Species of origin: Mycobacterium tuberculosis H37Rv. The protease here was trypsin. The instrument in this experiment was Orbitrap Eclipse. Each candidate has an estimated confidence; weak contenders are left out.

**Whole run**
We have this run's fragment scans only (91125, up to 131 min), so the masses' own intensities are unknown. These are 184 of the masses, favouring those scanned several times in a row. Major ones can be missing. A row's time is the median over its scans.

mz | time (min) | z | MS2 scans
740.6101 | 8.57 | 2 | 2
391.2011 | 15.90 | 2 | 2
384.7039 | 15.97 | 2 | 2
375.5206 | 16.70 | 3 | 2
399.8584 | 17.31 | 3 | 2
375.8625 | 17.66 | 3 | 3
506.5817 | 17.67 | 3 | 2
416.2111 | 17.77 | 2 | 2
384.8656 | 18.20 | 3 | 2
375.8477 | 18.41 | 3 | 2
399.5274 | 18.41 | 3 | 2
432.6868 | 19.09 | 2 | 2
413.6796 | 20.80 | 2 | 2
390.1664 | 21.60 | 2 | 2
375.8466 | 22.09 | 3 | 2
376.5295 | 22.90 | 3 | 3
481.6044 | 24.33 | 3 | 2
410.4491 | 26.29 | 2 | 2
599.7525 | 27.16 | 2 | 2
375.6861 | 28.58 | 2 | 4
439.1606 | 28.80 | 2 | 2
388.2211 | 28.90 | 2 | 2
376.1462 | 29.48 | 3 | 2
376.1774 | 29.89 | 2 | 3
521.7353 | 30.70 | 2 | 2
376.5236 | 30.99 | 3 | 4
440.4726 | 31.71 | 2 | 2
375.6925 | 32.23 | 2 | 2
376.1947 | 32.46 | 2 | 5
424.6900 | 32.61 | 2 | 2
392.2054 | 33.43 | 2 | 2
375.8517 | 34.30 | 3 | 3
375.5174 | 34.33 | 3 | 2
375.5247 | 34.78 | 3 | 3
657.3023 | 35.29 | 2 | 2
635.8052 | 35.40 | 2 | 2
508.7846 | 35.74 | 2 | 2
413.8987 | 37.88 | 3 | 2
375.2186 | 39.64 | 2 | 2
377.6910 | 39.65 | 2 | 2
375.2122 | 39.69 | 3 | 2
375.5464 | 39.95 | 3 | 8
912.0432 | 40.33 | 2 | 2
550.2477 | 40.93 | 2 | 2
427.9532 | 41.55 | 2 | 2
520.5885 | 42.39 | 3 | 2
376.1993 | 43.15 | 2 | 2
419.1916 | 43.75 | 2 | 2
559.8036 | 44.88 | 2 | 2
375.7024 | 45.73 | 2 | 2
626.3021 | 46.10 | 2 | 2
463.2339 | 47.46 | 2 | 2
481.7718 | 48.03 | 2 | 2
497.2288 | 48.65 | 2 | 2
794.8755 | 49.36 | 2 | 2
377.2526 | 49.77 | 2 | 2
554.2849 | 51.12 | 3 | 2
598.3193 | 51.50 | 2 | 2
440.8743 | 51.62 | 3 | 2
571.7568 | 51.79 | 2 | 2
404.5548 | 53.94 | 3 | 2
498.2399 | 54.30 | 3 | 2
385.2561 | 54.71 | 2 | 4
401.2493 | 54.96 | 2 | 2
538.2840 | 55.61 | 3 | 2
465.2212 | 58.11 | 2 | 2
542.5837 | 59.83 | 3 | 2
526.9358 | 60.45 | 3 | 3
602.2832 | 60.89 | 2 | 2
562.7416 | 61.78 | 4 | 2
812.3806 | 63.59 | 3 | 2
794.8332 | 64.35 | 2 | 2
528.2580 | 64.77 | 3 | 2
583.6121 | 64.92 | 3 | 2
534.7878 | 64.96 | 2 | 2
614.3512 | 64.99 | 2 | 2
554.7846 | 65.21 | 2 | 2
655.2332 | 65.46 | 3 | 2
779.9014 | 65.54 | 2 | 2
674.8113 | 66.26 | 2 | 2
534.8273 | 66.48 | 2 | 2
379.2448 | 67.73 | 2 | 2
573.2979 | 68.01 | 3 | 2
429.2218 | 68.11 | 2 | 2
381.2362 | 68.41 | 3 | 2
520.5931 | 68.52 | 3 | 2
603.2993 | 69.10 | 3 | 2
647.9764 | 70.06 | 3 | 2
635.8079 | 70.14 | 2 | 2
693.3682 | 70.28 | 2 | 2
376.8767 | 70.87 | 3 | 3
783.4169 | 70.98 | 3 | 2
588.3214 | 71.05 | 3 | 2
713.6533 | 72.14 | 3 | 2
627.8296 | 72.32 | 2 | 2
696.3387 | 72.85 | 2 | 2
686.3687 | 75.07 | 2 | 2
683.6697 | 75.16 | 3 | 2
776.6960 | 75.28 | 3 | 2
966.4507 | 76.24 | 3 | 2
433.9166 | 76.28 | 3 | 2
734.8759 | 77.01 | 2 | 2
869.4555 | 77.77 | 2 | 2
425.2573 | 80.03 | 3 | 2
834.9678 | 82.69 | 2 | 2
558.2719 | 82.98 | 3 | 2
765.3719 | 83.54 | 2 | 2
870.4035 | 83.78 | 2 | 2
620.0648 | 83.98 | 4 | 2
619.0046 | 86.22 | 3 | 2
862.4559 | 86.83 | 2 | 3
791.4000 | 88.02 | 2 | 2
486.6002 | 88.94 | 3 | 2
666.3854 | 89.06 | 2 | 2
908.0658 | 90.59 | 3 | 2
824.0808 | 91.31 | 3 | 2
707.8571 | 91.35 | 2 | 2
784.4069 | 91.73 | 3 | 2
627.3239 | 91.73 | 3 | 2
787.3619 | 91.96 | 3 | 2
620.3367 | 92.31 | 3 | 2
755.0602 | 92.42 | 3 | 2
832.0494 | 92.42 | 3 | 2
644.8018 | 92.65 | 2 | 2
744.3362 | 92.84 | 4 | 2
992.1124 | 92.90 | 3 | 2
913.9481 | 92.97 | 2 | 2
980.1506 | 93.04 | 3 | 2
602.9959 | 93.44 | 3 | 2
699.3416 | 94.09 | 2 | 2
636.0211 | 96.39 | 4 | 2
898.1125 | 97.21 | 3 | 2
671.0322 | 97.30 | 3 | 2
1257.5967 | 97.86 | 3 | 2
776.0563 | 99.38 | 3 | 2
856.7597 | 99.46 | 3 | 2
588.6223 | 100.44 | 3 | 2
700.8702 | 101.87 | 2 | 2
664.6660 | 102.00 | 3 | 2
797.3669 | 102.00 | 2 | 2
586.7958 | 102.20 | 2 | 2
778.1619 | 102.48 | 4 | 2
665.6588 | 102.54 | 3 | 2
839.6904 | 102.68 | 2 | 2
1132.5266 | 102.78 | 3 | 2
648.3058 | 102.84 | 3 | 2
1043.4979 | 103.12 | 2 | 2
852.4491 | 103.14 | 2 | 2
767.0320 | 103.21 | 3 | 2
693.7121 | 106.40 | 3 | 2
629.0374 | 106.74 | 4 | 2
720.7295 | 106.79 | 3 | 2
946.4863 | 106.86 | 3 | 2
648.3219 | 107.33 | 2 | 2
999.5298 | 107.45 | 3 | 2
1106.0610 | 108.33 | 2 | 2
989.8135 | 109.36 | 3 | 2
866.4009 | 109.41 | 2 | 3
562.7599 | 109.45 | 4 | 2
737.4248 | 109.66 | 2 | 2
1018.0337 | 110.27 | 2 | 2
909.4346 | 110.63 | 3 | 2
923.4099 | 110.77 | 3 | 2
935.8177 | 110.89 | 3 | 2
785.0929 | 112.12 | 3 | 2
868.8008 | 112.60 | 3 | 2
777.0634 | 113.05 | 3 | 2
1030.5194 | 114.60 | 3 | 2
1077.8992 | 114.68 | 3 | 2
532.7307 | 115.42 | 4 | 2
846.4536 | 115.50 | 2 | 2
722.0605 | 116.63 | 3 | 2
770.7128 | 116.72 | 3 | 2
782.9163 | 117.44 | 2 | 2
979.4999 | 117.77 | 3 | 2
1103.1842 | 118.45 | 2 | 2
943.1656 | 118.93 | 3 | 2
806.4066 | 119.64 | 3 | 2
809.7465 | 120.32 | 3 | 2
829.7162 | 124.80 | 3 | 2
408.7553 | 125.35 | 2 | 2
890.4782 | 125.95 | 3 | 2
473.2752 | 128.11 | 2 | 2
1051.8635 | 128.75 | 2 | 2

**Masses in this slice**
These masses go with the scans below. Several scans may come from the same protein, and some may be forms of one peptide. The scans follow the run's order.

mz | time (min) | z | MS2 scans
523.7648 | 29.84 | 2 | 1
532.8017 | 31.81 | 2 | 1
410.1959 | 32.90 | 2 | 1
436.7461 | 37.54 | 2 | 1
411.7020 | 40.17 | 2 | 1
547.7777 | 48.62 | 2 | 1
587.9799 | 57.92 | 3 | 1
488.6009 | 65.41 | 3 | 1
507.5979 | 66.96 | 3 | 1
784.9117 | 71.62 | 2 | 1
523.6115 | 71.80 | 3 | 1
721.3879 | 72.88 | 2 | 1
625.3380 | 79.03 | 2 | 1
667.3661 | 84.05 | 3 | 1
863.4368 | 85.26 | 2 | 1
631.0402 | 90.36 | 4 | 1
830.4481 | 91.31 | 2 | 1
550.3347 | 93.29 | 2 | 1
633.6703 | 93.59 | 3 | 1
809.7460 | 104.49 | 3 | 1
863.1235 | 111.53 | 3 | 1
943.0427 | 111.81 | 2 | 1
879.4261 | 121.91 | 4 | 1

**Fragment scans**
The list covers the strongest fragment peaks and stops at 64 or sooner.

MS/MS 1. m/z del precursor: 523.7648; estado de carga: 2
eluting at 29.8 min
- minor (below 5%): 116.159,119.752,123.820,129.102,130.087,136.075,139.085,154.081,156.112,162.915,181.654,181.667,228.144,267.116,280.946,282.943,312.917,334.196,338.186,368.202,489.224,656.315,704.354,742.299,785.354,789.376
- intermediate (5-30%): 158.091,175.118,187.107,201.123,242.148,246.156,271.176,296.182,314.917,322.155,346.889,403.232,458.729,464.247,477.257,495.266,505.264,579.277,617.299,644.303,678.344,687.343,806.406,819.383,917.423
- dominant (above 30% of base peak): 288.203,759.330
Fragment annotation: 288.203: y2+, 759.330: b7+, 175.118: y1+, 644.303: b6+, 819.383: y7+, 687.343: y6-NH3+, 187.107: internal SV, 158.091: y1-NH3+, 403.232: y3+, 271.176: y2-NH3+, 704.354: y6+, 228.144: b2+, 742.299: b7-NH3+
Proposed peptide: ARDSVDDIR
Confidence: 99%
Not ruled out: nothing close
Source protein: Calcium dodecin (secE2, Q6MX43)

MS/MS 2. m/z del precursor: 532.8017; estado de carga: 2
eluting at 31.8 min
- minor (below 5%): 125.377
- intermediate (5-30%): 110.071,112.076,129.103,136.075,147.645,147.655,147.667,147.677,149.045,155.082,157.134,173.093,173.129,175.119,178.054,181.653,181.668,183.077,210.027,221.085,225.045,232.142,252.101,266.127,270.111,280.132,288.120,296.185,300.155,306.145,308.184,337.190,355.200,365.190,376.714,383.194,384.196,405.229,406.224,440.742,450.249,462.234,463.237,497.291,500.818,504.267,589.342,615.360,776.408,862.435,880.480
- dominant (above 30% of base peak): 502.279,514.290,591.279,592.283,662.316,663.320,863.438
Fragment annotation: 502.279: y5+, 880.480: y9+, 157.134: a2+, 615.360: y6+, 175.119: y1+, 405.229: y8++, 376.714: y7++, 440.742: y9++, 497.291: y10++, 450.249: b5+, 308.184: y6++, 110.071: H immonium, 266.127: internal AGH, 337.190: b8-H2O++
Proposed peptide: AIAGHIGAQAR
Confidence: 99%
Not ruled out: nothing close
Source protein: Probable conserved transmembrane protein (Rv3645, I6X7Z3)

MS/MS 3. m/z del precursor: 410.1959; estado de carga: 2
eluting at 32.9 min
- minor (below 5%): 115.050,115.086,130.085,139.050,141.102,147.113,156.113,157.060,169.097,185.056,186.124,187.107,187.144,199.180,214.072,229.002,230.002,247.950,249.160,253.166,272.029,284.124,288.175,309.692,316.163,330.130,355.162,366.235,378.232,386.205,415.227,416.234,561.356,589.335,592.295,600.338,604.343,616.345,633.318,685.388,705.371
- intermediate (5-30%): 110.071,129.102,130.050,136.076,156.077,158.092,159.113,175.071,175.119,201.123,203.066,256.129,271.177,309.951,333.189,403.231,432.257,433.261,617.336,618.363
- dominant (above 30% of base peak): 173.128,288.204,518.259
Compared with scan 1, this peptide measures about 227.14 Da lighter. Recurring here: scan 1's y1+, y2+ and y3+.
Fragment annotation: 288.204: y2+, 518.259: y4+, 175.119: y1+, 175.071: a2+, 403.231: y3+, 159.113: internal SV-CO, 203.066: b2+, 271.177: y2-NH3+, 158.092: y1-NH3+, 330.130: internal VDD, 169.097: internal SV-H2O, 185.056: b2-H2O+, 284.124: b3-H2O+, 386.205: y3-NH3+, 187.107: internal SV
Proposed peptide: DSVDDIR
Confidence: 99%
Not ruled out: nothing close
Source protein: Calcium dodecin (secE2, Q6MX43)

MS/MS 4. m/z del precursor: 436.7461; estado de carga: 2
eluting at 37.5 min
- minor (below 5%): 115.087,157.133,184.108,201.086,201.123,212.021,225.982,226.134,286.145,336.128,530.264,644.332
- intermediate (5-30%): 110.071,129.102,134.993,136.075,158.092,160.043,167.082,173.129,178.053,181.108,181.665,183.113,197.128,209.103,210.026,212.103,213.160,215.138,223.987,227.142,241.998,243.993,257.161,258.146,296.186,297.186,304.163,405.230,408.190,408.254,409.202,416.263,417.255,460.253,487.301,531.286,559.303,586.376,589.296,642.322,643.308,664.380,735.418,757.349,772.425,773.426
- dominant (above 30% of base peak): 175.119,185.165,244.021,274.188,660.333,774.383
Fragment annotation: 660.333: y6+, 274.188: y2+, 185.165: a2+, 175.119: y1+, 589.296: y5+, 213.160: b2+, 460.253: y4+, 158.092: y1-NH3+, 257.161: y2-NH3+, 643.308: y6-NH3+, 642.322: y6-H2O+, 286.145: y5-H2O++, 201.086: internal AE
Proposed peptide: VIAEADVR
Confidence: 99%
Not ruled out: nothing close
Source protein: Bifunctional lipase/adenylate cyclase LipJ (lipJ, O07732)

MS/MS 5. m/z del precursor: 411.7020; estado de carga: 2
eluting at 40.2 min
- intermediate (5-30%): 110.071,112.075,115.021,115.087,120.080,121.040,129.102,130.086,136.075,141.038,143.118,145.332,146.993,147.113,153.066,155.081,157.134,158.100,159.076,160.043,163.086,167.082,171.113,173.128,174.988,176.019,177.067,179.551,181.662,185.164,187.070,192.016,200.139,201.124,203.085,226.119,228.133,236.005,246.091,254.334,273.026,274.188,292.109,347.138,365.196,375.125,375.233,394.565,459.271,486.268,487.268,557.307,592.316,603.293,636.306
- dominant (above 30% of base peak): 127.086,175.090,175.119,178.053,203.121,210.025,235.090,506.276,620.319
Fragment annotation: 620.319: y5+, 175.119: y1+, 175.090: a2+, 506.276: y4+, 347.138: internal NMT, 603.293: y5-NH3+, 375.233: y3+, 203.085: b2+, 274.188: y2+
Proposed peptide: AMNMTVR
Confidence: 99%
Not ruled out: nothing close
Source protein: Pyridoxal 5'-phosphate synthase subunit PdxT (pdxT, P9WII7)

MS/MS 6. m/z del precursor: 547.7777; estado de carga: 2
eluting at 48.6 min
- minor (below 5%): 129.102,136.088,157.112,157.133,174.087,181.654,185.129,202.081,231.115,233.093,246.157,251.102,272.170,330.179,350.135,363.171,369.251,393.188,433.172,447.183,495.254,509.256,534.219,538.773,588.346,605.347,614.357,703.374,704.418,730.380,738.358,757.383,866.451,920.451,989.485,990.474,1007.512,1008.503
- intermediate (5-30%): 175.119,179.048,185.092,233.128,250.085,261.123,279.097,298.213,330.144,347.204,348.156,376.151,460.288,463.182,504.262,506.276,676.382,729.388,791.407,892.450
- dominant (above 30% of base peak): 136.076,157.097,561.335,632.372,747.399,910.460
Fragment annotation: 747.399: y7+, 910.460: y8+, 632.372: y6+, 157.097: a2+, 136.076: Y immonium, 561.335: y5+, 504.262: y9++, 185.092: b2+, 233.128: internal PY-CO, 376.151: internal PYD, 460.288: y4+, 175.119: y1+, 892.450: y8-H2O+, 347.204: y3+, 463.182: b4+, 279.097: internal YD, 261.123: internal PY, 348.156: b3+, 729.388: y7-H2O+, 330.144: b3-H2O+, 251.102: internal YD-CO, 330.179: y3-NH3+, 246.157: y2+, 495.254: y9-H2O++, 1007.512: y9+, 538.773: p-H2O++, 614.357: y6-H2O+, 350.135: internal YDA, 534.219: b5+
Proposed peptide: SPYDATLTAR
Confidence: 99%
Not ruled out: nothing close
Source protein: Glutamyl-tRNA(Gln) amidotransferase subunit A (gatA, P9WQA1)
Probably mixed in: NSTDAVLMSR, charge 2, m/z 547.27; its peaks: 202.081: b2+, 393.188: y3+, 506.276: y4+, 605.347: y5+, 676.382: y6+, 791.407: y7+

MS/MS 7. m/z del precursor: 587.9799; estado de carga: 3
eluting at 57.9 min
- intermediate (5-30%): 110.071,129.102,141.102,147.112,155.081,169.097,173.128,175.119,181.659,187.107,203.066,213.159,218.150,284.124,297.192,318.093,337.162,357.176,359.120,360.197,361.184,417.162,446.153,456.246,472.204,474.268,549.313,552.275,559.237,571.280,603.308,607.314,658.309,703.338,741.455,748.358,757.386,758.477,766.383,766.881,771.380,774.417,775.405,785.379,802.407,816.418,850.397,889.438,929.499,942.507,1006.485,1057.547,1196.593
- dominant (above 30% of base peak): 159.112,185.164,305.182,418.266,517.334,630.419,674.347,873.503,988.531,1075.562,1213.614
Fragment annotation: 873.503: b9+, 1213.614: y12+, 674.347: y6+, 185.164: a2+, 474.268: y4+, 603.308: y5+, 361.184: y3+, 175.119: y1+, 213.159: b2+, 110.071: H immonium, 337.162: internal QAH, 889.438: y8+, 802.407: y7+, 766.881: y15-NH3++, 549.313: b5+, 942.507: b10-H2O+, 1196.593: y12-NH3+, 766.383: y15-H2O++, 607.314: y12++, 785.379: y7-NH3+
Proposed peptide: VLQAHPGGLSQAEIGER
Confidence: 99%
Not ruled out: nothing close
Source protein: HTH-type transcriptional regulator Rv1719 (Rv1719, P71977)
Probably mixed in: VSDDQIVLSAK, charge 2, m/z 587.82; its peaks: 147.112: y1+, 187.107: b2+, 218.150: y2+, 305.182: y3+, 417.162: b4+, 418.266: y4+, 517.334: y5+, 630.419: y6+, 658.309: b6+, 758.477: y7+, 988.531: y9+, 1075.562: y10+

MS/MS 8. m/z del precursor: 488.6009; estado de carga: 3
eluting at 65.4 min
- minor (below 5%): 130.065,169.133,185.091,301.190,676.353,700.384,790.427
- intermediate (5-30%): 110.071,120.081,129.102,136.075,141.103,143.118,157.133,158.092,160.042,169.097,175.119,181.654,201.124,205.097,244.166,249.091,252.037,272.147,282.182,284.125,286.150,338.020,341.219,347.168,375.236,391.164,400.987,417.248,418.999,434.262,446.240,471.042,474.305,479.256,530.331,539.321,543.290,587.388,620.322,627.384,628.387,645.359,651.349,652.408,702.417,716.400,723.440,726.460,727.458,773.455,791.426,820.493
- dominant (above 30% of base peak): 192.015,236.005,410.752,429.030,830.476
Fragment annotation: 175.119: y1+, 645.359: y5+, 651.349: b6+, 417.248: y3+, 530.331: y4+, 716.400: y6+, 286.150: y2-H2O+, 110.071: H immonium, 158.092: y1-NH3+
Proposed peptide: LLHSEAPADIIER
Confidence: 90%
Not ruled out: nothing close
Source protein: HTH-type transcriptional repressor Rv3405c (Rv3405c, P9WMC3)
Probably mixed in: FGADIVVTR, charge 2, m/z 489.27; its peaks: 205.097: b2+, 375.236: y3+, 391.164: b4+, 474.305: y4+, 587.388: y5+, 702.417: y6+, 773.455: y7+, 830.476: y8+

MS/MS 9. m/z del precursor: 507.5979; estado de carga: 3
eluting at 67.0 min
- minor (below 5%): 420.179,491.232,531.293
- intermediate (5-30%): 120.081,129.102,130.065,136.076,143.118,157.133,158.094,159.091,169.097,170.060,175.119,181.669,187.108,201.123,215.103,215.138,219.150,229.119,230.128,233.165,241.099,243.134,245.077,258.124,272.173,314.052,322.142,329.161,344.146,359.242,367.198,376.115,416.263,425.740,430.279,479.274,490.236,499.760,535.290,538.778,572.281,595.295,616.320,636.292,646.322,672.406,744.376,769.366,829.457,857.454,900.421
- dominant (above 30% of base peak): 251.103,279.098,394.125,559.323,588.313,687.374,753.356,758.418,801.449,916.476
Fragment annotation: 535.290: y5+, 136.076: Y immonium, 744.376: b8+, 367.198: y3+, 616.320: b6+, 187.108: y2-NH3+, 646.322: y6-H2O+, 857.454: b9+, 129.102: y1-H2O+
Proposed peptide: KLGADMAGLEPAYGK
Confidence: 90%
Not ruled out: nothing close
Source protein: 3-oxosteroid 1-dehydrogenase (kstD, P71864)
Probably mixed in: VDELEAALR, charge 2, m/z 508.28; its peaks: 175.119: y1+, 215.103: b2+, 344.146: b3+, 359.242: y3+, 430.279: y4+, 559.323: y5+, 672.406: y6+, 801.449: y7+, 916.476: y8+

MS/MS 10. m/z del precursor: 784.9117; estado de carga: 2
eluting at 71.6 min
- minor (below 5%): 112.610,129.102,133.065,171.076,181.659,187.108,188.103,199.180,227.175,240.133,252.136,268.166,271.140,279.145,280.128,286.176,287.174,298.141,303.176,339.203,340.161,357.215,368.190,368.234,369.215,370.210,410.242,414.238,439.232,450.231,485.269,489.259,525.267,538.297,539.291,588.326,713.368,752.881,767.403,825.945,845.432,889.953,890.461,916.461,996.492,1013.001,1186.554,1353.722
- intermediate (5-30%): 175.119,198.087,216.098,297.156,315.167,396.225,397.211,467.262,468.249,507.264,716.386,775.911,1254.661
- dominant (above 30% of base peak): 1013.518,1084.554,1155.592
Fragment annotation: 1013.518: y8+, 1155.592: y10+, 1084.554: y9+, 1254.661: y11+, 297.156: b3-H2O+, 315.167: b3+, 397.211: b4-NH3+, 775.911: p-H2O++, 216.098: b2+, 468.249: b5-NH3+, 507.264: y8++, 467.262: b5-H2O+, 716.386: y5+, 198.087: b2-H2O+, 396.225: b4-H2O+, 175.119: y1+, 1353.722: y12+, 339.203: internal VAAP, 538.297: b6-H2O+, 414.238: b4+, 916.461: y7+, 845.432: y6+, 489.259: y3+, 298.141: b3-NH3+, 996.492: y8-NH3+, 268.166: internal SVV-H2O, 357.215: internal SVVA, 539.291: b6-NH3+, 588.326: y4+, 286.176: internal SVV, 188.103: a2+, 525.267: internal PAEQV, 187.108: internal SV, 287.174: a3+, 303.176: y2+, 450.231: y7-NH3++, 240.133: internal AAP, 485.269: b5+
Proposed peptide: QSVVAAPAEQVWQR
Confidence: 99%
Not ruled out: nothing close
Source protein: Ligand-binding SRPBCC domain-containing protein (Rv1443c, O06816)

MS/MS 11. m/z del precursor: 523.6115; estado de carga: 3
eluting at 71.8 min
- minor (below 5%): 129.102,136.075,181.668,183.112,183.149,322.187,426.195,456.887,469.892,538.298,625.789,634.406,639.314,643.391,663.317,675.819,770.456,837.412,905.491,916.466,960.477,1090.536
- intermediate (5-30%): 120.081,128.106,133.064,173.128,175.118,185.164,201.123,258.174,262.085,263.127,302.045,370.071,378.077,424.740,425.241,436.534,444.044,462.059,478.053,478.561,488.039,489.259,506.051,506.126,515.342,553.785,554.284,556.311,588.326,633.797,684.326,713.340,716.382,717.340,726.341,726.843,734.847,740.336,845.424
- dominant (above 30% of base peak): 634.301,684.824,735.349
The same neutral mass as scan 10, in a different charge state and at about the same time. Recurring here: scan 10's y1+, y3+, y4+, y5+, y6+ and y7+.
Fragment annotation: 489.259: y3+, 175.118: y1+, 588.326: y4+, 716.382: y5+, 845.424: y6+, 556.311: b6+, 538.298: b6-H2O+, 916.466: y7+
Proposed peptide: QSVVAAPAEQVWQR
Confidence: 90%
Not ruled out: nothing close
Source protein: Ligand-binding SRPBCC domain-containing protein (Rv1443c, O06816)

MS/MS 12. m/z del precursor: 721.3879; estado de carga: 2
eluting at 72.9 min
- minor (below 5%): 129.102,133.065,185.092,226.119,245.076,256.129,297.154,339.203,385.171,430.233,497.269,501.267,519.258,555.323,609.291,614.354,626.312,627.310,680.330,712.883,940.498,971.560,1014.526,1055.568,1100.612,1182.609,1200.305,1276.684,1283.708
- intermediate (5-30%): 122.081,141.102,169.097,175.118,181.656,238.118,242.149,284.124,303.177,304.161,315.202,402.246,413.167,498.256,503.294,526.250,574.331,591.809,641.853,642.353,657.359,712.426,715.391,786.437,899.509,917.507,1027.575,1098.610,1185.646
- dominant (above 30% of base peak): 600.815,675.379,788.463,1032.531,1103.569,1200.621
Fragment annotation: 600.815: y11++, 675.379: y6+, 1200.621: y11+, 1032.531: y9+, 788.463: y7+, 1103.569: y10+, 917.507: y8+, 574.331: y5+, 284.124: internal PAD, 413.167: internal PADE, 503.294: y4+, 591.809: y11-H2O++, 175.118: y1+, 141.102: internal PA-CO, 169.097: internal PA, 526.250: internal PADEL, 657.359: y12++, 303.177: y2+, 402.246: y3+, 242.149: b3+, 339.203: b4+, 1182.609: y11-H2O+, 1014.526: y9-H2O+, 245.076: internal DE
Proposed peptide: AGLPADELTATVQR
Confidence: 99%
Not ruled out: nothing close
Source protein: 3-oxosteroid 1-dehydrogenase (kstD, P71864)
Probably mixed in: ASPSAGALATIADPAK, charge 2, m/z 720.89; its peaks: 256.129: b3+, 315.202: y3+, 430.233: y4+, 501.267: y5+, 614.354: y6+, 786.437: y8+, 1027.575: y11+, 1098.610: y12+, 1185.646: y13+

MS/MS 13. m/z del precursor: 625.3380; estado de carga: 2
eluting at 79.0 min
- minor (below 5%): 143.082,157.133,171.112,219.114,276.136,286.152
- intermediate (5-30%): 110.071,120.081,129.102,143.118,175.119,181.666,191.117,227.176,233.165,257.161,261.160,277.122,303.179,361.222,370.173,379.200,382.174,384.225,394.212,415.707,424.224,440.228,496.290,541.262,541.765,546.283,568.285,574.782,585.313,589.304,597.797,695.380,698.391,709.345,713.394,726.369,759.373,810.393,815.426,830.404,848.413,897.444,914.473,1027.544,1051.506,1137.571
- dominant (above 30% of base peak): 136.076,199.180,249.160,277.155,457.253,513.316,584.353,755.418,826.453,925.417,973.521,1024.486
Fragment annotation: 973.521: y9+, 249.160: a2+, 755.418: y7+, 826.453: y8+, 457.253: y4+, 136.076: Y immonium, 277.155: b2+, 120.081: F immonium, 175.119: y1+, 585.313: y5+, 698.391: y6+, 424.224: b3+, 303.179: y2+, 143.118: internal GL-CO, 568.285: y5-NH3+, 191.117: internal FA-CO, 440.228: y4-NH3+, 276.136: internal FAG, 219.114: internal FA, 286.152: y2-NH3+, 171.112: internal GL
Proposed peptide: YIFAGLQPGQR
Confidence: 99%
Not ruled out: nothing close
Source protein: 3-oxosteroid 1-dehydrogenase (kstD, P71864)
Probably mixed in: LFEASGATALSNEAPIQR, charge 3, m/z 625.66; its peaks: 261.160: b2+, 513.316: y4+, 584.353: y5+, 713.394: y6+, 848.413: b9+, 914.473: y8+

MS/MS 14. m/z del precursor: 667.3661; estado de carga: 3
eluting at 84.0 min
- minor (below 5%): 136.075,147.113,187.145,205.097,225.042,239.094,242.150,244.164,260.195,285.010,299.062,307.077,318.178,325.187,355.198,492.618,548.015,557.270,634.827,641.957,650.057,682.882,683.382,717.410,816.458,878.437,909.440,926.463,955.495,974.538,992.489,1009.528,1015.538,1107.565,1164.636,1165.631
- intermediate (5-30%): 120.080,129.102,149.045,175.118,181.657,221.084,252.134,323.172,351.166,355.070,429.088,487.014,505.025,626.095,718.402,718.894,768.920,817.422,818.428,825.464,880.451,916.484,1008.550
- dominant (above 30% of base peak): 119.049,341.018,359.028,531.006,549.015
Fragment annotation: 768.920: y15++, 880.451: y8+, 825.464: y16++, 718.402: y14++, 351.166: b4+, 1008.550: y9+, 252.134: a3+, 323.172: a4+, 818.428: b9-H2O+, 175.118: y1+, 1165.631: y11+ M+1, 136.075: Y immonium, 1164.636: y11+, 974.538: b11-H2O+, 683.382: y13++ M+1, 816.458: y16-H2O++, 682.882: y13++
Proposed peptide: (pyro)-QPAALTATVGVKPTYGTVSR
Confidence: 90%
Not ruled out: nothing close
Source protein: Glutamyl-tRNA(Gln) amidotransferase subunit A (gatA, P9WQA1)

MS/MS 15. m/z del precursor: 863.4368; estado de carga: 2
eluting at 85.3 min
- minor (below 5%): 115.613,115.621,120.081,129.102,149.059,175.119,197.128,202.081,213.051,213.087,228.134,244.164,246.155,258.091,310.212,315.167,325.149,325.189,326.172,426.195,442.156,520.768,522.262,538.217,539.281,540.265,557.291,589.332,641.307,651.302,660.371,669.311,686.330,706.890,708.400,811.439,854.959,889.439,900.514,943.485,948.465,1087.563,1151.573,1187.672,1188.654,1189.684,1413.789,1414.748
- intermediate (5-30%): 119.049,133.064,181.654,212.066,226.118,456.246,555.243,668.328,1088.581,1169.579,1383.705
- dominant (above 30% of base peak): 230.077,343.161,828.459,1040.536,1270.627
Fragment annotation: 1040.536: y10+, 828.459: y8+, 1270.627: y12+, 230.077: b2+, 343.161: b3+, 1169.579: y11+, 456.246: b4+, 1383.705: y13+, 212.066: b2-H2O+, 668.328: b6-H2O+, 589.332: y5+, 539.281: b5-H2O+, 315.167: a3+, 557.291: b5+, 175.119: y1+, 213.051: b2-NH3+, 520.768: y10++, 228.134: internal NL, 540.265: b5-NH3+, 213.087: internal PD, 1151.573: y11-H2O+, 943.485: y9+, 202.081: a2+, 660.371: y6+, 246.155: y2+, 669.311: b6-NH3+, 325.149: b3-H2O+, 811.439: y8-NH3+, 686.330: b6+
Proposed peptide: DNLLTEPDPAATELAR
Confidence: 99%
Not ruled out: nothing close
Source protein: Probable conserved transmembrane protein (Rv3645, I6X7Z3)

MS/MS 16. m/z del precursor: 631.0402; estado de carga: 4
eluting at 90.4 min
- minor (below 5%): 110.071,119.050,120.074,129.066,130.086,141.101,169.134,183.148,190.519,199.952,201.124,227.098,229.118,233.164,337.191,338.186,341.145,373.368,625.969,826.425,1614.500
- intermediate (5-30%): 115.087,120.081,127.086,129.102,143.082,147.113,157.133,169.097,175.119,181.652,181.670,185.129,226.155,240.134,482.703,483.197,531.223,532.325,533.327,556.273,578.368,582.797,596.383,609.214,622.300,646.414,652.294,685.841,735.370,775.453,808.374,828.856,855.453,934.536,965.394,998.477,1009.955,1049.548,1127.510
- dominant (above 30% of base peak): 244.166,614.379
Fragment annotation: -
Proposed peptide: no confident match

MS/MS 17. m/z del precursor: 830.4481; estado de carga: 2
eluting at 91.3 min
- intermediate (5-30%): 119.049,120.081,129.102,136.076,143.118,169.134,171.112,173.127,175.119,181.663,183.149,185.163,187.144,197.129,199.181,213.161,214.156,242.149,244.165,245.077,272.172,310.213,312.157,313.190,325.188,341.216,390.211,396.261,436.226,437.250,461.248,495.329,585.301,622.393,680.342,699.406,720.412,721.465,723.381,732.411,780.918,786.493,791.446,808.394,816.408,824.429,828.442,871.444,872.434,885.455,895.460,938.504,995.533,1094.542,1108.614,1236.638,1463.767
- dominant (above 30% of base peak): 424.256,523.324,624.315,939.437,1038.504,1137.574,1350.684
Fragment annotation: 1137.574: y9+, 1038.504: y8+, 424.256: b4+, 939.437: y7+, 1350.684: y11+, 523.324: b5+, 1236.638: y10+, 197.129: b2+, 325.188: internal PLN, 175.119: y1+, 723.381: y12-H2O++, 808.394: y6+, 1108.614: b10+, 169.134: a2+, 495.329: a5+, 1463.767: y12+, 396.261: a4+, 136.076: Y immonium, 437.250: y3+, 622.393: b6+, 680.342: y5+, 780.918: y13++, 721.465: b7+, 310.213: b3+
Proposed peptide: VPLNVVVMQQDYVR
Confidence: 99%
Not ruled out: nothing close
Source protein: 3-oxosteroid 1-dehydrogenase (kstD, P71864)
Probably mixed in: AVVALHEAFGLGGDEEATVYAGTGR, charge 3, m/z 830.75; its peaks: 171.112: b2+, 341.216: b4+, 390.211: y4+, 461.248: y5+, 624.315: y6+, 791.446: b8+, 824.429: y8+, 895.460: y9+, 938.504: b9+, 995.533: b10+

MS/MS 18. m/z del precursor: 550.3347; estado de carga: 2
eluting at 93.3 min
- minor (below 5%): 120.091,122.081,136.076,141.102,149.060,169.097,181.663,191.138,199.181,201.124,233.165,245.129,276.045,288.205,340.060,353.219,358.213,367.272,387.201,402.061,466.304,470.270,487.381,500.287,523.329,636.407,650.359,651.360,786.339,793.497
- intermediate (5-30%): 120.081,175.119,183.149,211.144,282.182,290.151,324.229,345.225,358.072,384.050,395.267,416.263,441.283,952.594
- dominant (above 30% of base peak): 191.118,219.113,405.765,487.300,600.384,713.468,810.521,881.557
Fragment annotation: 810.521: y8+, 600.384: y6+, 219.113: b2+, 487.300: y5+, 405.765: y8++, 191.118: a2+, 881.557: y9+, 713.468: y7+, 120.081: F immonium, 183.149: internal PL-CO, 211.144: internal PL, 416.263: y4+, 952.594: y10+, 290.151: b3+, 345.225: y3+, 324.229: internal PLI, 282.182: internal APL, 175.119: y1+, 441.283: y9++, 395.267: internal APLI, 169.097: internal AP, 141.102: internal AP-CO, 466.304: internal PLIAA, 353.219: internal AAPL, 793.497: y8-NH3+, 500.287: b5+, 387.201: b4+, 288.205: y2+, 523.329: internal PLIAAG, 470.270: y5-NH3+
Proposed peptide: FAAPLIAAGLR
Confidence: 99%
Not ruled out: nothing close
Source protein: Ligand-binding SRPBCC domain-containing protein (Rv1443c, O06816)

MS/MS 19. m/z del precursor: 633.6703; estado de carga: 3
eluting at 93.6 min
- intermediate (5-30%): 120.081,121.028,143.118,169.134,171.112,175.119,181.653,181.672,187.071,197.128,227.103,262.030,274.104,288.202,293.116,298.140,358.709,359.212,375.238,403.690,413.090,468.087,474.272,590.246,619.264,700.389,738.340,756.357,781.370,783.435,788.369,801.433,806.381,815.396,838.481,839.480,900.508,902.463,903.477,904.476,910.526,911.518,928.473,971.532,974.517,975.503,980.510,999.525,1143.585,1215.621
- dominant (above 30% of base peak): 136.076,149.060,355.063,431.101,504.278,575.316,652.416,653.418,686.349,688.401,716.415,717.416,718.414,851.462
Fragment annotation: 686.349: y6+, 175.119: y1+, 120.081: F immonium, 783.435: b7-H2O+, 971.532: b9+, 928.473: y8+, 801.433: b7+, 815.396: y7+, 700.389: b6+, 999.525: y9+, 900.508: b8+, 474.272: y4+
Proposed peptide: RADPFLTVALEPDAVER
Confidence: 90%
Not ruled out: nothing close
Source protein: Bifunctional lipase/adenylate cyclase LipJ (lipJ, O07732)
Probably mixed in: AVSSNPEAYEYLAESIR, charge 3, m/z 633.64; its peaks: 375.238: y3+, 504.278: y4+, 575.316: y5+, 688.401: y6+, 756.357: b8+, 980.510: y8+, 1143.585: y9+

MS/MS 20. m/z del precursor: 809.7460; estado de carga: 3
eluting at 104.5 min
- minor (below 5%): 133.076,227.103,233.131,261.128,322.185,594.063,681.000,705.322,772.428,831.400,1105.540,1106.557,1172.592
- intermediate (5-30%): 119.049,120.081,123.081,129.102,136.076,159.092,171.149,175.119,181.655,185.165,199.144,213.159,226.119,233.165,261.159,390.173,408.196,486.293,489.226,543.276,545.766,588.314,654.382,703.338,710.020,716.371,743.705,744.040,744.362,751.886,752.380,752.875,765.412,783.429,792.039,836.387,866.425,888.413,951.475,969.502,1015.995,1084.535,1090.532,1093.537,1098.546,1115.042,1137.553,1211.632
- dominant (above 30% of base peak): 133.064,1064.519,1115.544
Fragment annotation: 1064.519: y18++, 1115.544: y19++ M+1, 951.475: y16++, 1115.042: y19++, 1015.995: y17++, 710.020: y18+++, 866.425: y14++, 171.149: a2+, 199.144: b2+, 175.119: y1+, 751.886: y12++, 159.092: W immonium
Proposed peptide: VVTPEGINDELRPWMTMSVPR
Confidence: 90%
Not ruled out: nothing close
Source protein: Ligand-binding SRPBCC domain-containing protein (Rv1443c, O06816)
Probably mixed in: LFM(ox)LEWEPAPLEK, charge 2, m/z 809.91; its peaks: 261.159: b2+, 408.196: b3+, 486.293: y4+, 654.382: y6+, 783.429: y7+, 969.502: y8+, 1098.546: y9+, 1211.632: y10+

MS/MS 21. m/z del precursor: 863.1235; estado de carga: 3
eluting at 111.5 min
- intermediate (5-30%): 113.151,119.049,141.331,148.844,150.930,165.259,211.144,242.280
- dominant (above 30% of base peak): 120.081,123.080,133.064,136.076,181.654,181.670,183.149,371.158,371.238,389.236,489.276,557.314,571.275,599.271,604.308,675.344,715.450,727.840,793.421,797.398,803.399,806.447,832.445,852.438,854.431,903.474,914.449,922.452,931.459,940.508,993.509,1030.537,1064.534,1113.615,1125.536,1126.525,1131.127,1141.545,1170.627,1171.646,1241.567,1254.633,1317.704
Fragment annotation: -
Proposed peptide: none found

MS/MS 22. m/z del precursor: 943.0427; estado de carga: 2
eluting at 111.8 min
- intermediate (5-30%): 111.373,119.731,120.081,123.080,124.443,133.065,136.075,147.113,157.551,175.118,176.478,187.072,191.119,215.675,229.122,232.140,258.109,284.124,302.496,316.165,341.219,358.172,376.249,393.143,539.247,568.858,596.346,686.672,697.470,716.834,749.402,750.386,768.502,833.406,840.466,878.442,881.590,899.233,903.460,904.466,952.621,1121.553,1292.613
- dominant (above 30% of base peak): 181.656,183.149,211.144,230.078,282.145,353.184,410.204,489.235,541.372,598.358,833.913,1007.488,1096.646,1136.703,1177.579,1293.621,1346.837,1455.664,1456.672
Fragment annotation: 1136.703: y12+, 541.372: y5+, 1346.837: y14+, 410.204: b5+, 353.184: b4+, 282.145: b3+, 768.502: y8+, 568.858: y12++, 539.247: b6+, 952.621: y10+, 697.470: y7+, 881.590: y9+, 341.219: internal LAGV, 258.109: internal AGE, 284.124: internal GEP, 147.113: y1+
Proposed peptide: (pyro)-QVAAGEPLPSALAGVPLALK
Confidence: 99%
Not ruled out: nothing close
Source protein: Glutamyl-tRNA(Gln) amidotransferase subunit A (gatA, P9WQA1)

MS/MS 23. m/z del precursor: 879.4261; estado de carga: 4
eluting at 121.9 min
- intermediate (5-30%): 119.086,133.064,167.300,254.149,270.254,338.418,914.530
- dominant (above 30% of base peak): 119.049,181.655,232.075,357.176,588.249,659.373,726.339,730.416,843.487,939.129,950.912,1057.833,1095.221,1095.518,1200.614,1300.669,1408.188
Fragment annotation: 232.075: b2+, 730.416: y8+, 659.373: y7+, 1095.221: y31+++, 843.487: y9+, 357.176: internal LDQ, 1300.669: y14+, 588.249: b5+, 914.530: y10+
Proposed peptide: AC(cam)LDQIEATDETYHAFLHVAADEALAAAAAIDK
Confidence: 60%
Not ruled out: other, 40%
Source protein: Glutamyl-tRNA(Gln) amidotransferase subunit A (gatA, P9WQA1), if the peptide is right

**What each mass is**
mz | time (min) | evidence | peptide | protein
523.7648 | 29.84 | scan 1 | ARDSVDDIR | secE2
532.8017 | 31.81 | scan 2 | AIAGHIGAQAR | Probable conserved transmembrane protein (I6X7Z3)
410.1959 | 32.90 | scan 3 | DSVDDIR | secE2
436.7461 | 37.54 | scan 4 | VIAEADVR | lipJ
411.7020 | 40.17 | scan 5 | AMNMTVR | pdxT
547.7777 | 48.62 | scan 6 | SPYDATLTAR | gatA
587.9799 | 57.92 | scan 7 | VLQAHPGGLSQAEIGER | Rv1719
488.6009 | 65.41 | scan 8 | LLHSEAPADIIER | Rv3405c
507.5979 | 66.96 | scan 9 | KLGADMAGLEPAYGK | kstD
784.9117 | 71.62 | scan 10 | QSVVAAPAEQVWQR | Ligand-binding SRPBCC domain-containing protein (O06816)
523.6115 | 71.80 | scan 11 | QSVVAAPAEQVWQR | Ligand-binding SRPBCC domain-containing protein (O06816)
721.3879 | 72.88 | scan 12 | AGLPADELTATVQR | kstD
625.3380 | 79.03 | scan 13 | YIFAGLQPGQR | kstD
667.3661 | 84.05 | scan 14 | (pyro)-QPAALTATVGVKPTYGTVSR | gatA
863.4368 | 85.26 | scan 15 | DNLLTEPDPAATELAR | Probable conserved transmembrane protein (I6X7Z3)
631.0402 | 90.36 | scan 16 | unlabelled | -
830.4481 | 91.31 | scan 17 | VPLNVVVMQQDYVR | kstD
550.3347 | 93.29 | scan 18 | FAAPLIAAGLR | Ligand-binding SRPBCC domain-containing protein (O06816)
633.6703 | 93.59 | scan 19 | RADPFLTVALEPDAVER | lipJ
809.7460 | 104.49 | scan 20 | VVTPEGINDELRPWMTMSVPR | Ligand-binding SRPBCC domain-containing protein (O06816)
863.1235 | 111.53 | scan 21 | unlabelled | -
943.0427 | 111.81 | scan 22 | (pyro)-QVAAGEPLPSALAGVPLALK | gatA
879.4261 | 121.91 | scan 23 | AC(cam)LDQIEATDETYHAFLHVAADEALAAAAAIDK (uncertain) | gatA, if the peptide is right

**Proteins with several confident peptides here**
- Scans 1 and 3: 2 peptides of Calcium dodecin (secE2, Q6MX43). These scans cover residues 28-36 of its 71 residues.
- Scans 2 and 15: 2 peptides of Probable conserved transmembrane protein (Rv3645, I6X7Z3). These scans cover residues 117-132 and 459-469 of its 549 residues.
- Scans 4 and 19: 2 peptides of Bifunctional lipase/adenylate cyclase LipJ (lipJ, O07732). These scans cover residues 154-170 and 211-218 of its 462 residues.
- Scans 6, 14 and 22: 3 peptides of Glutamyl-tRNA(Gln) amidotransferase subunit A (gatA, P9WQA1). These scans cover residues 62-81, 103-112 and 183-202 of its 494 residues. Scan 23 may belong here too.
- Scans 9, 12, 13 and 17: 4 peptides of 3-oxosteroid 1-dehydrogenase (kstD, P71864). These scans cover residues 142-170, 395-405 and 429-442 of its 563 residues.
- Scans 10, 11, 18 and 20: 3 peptides of Ligand-binding SRPBCC domain-containing protein (Rv1443c, O06816). These scans cover residues 13-47 and 134-144 of its 161 residues.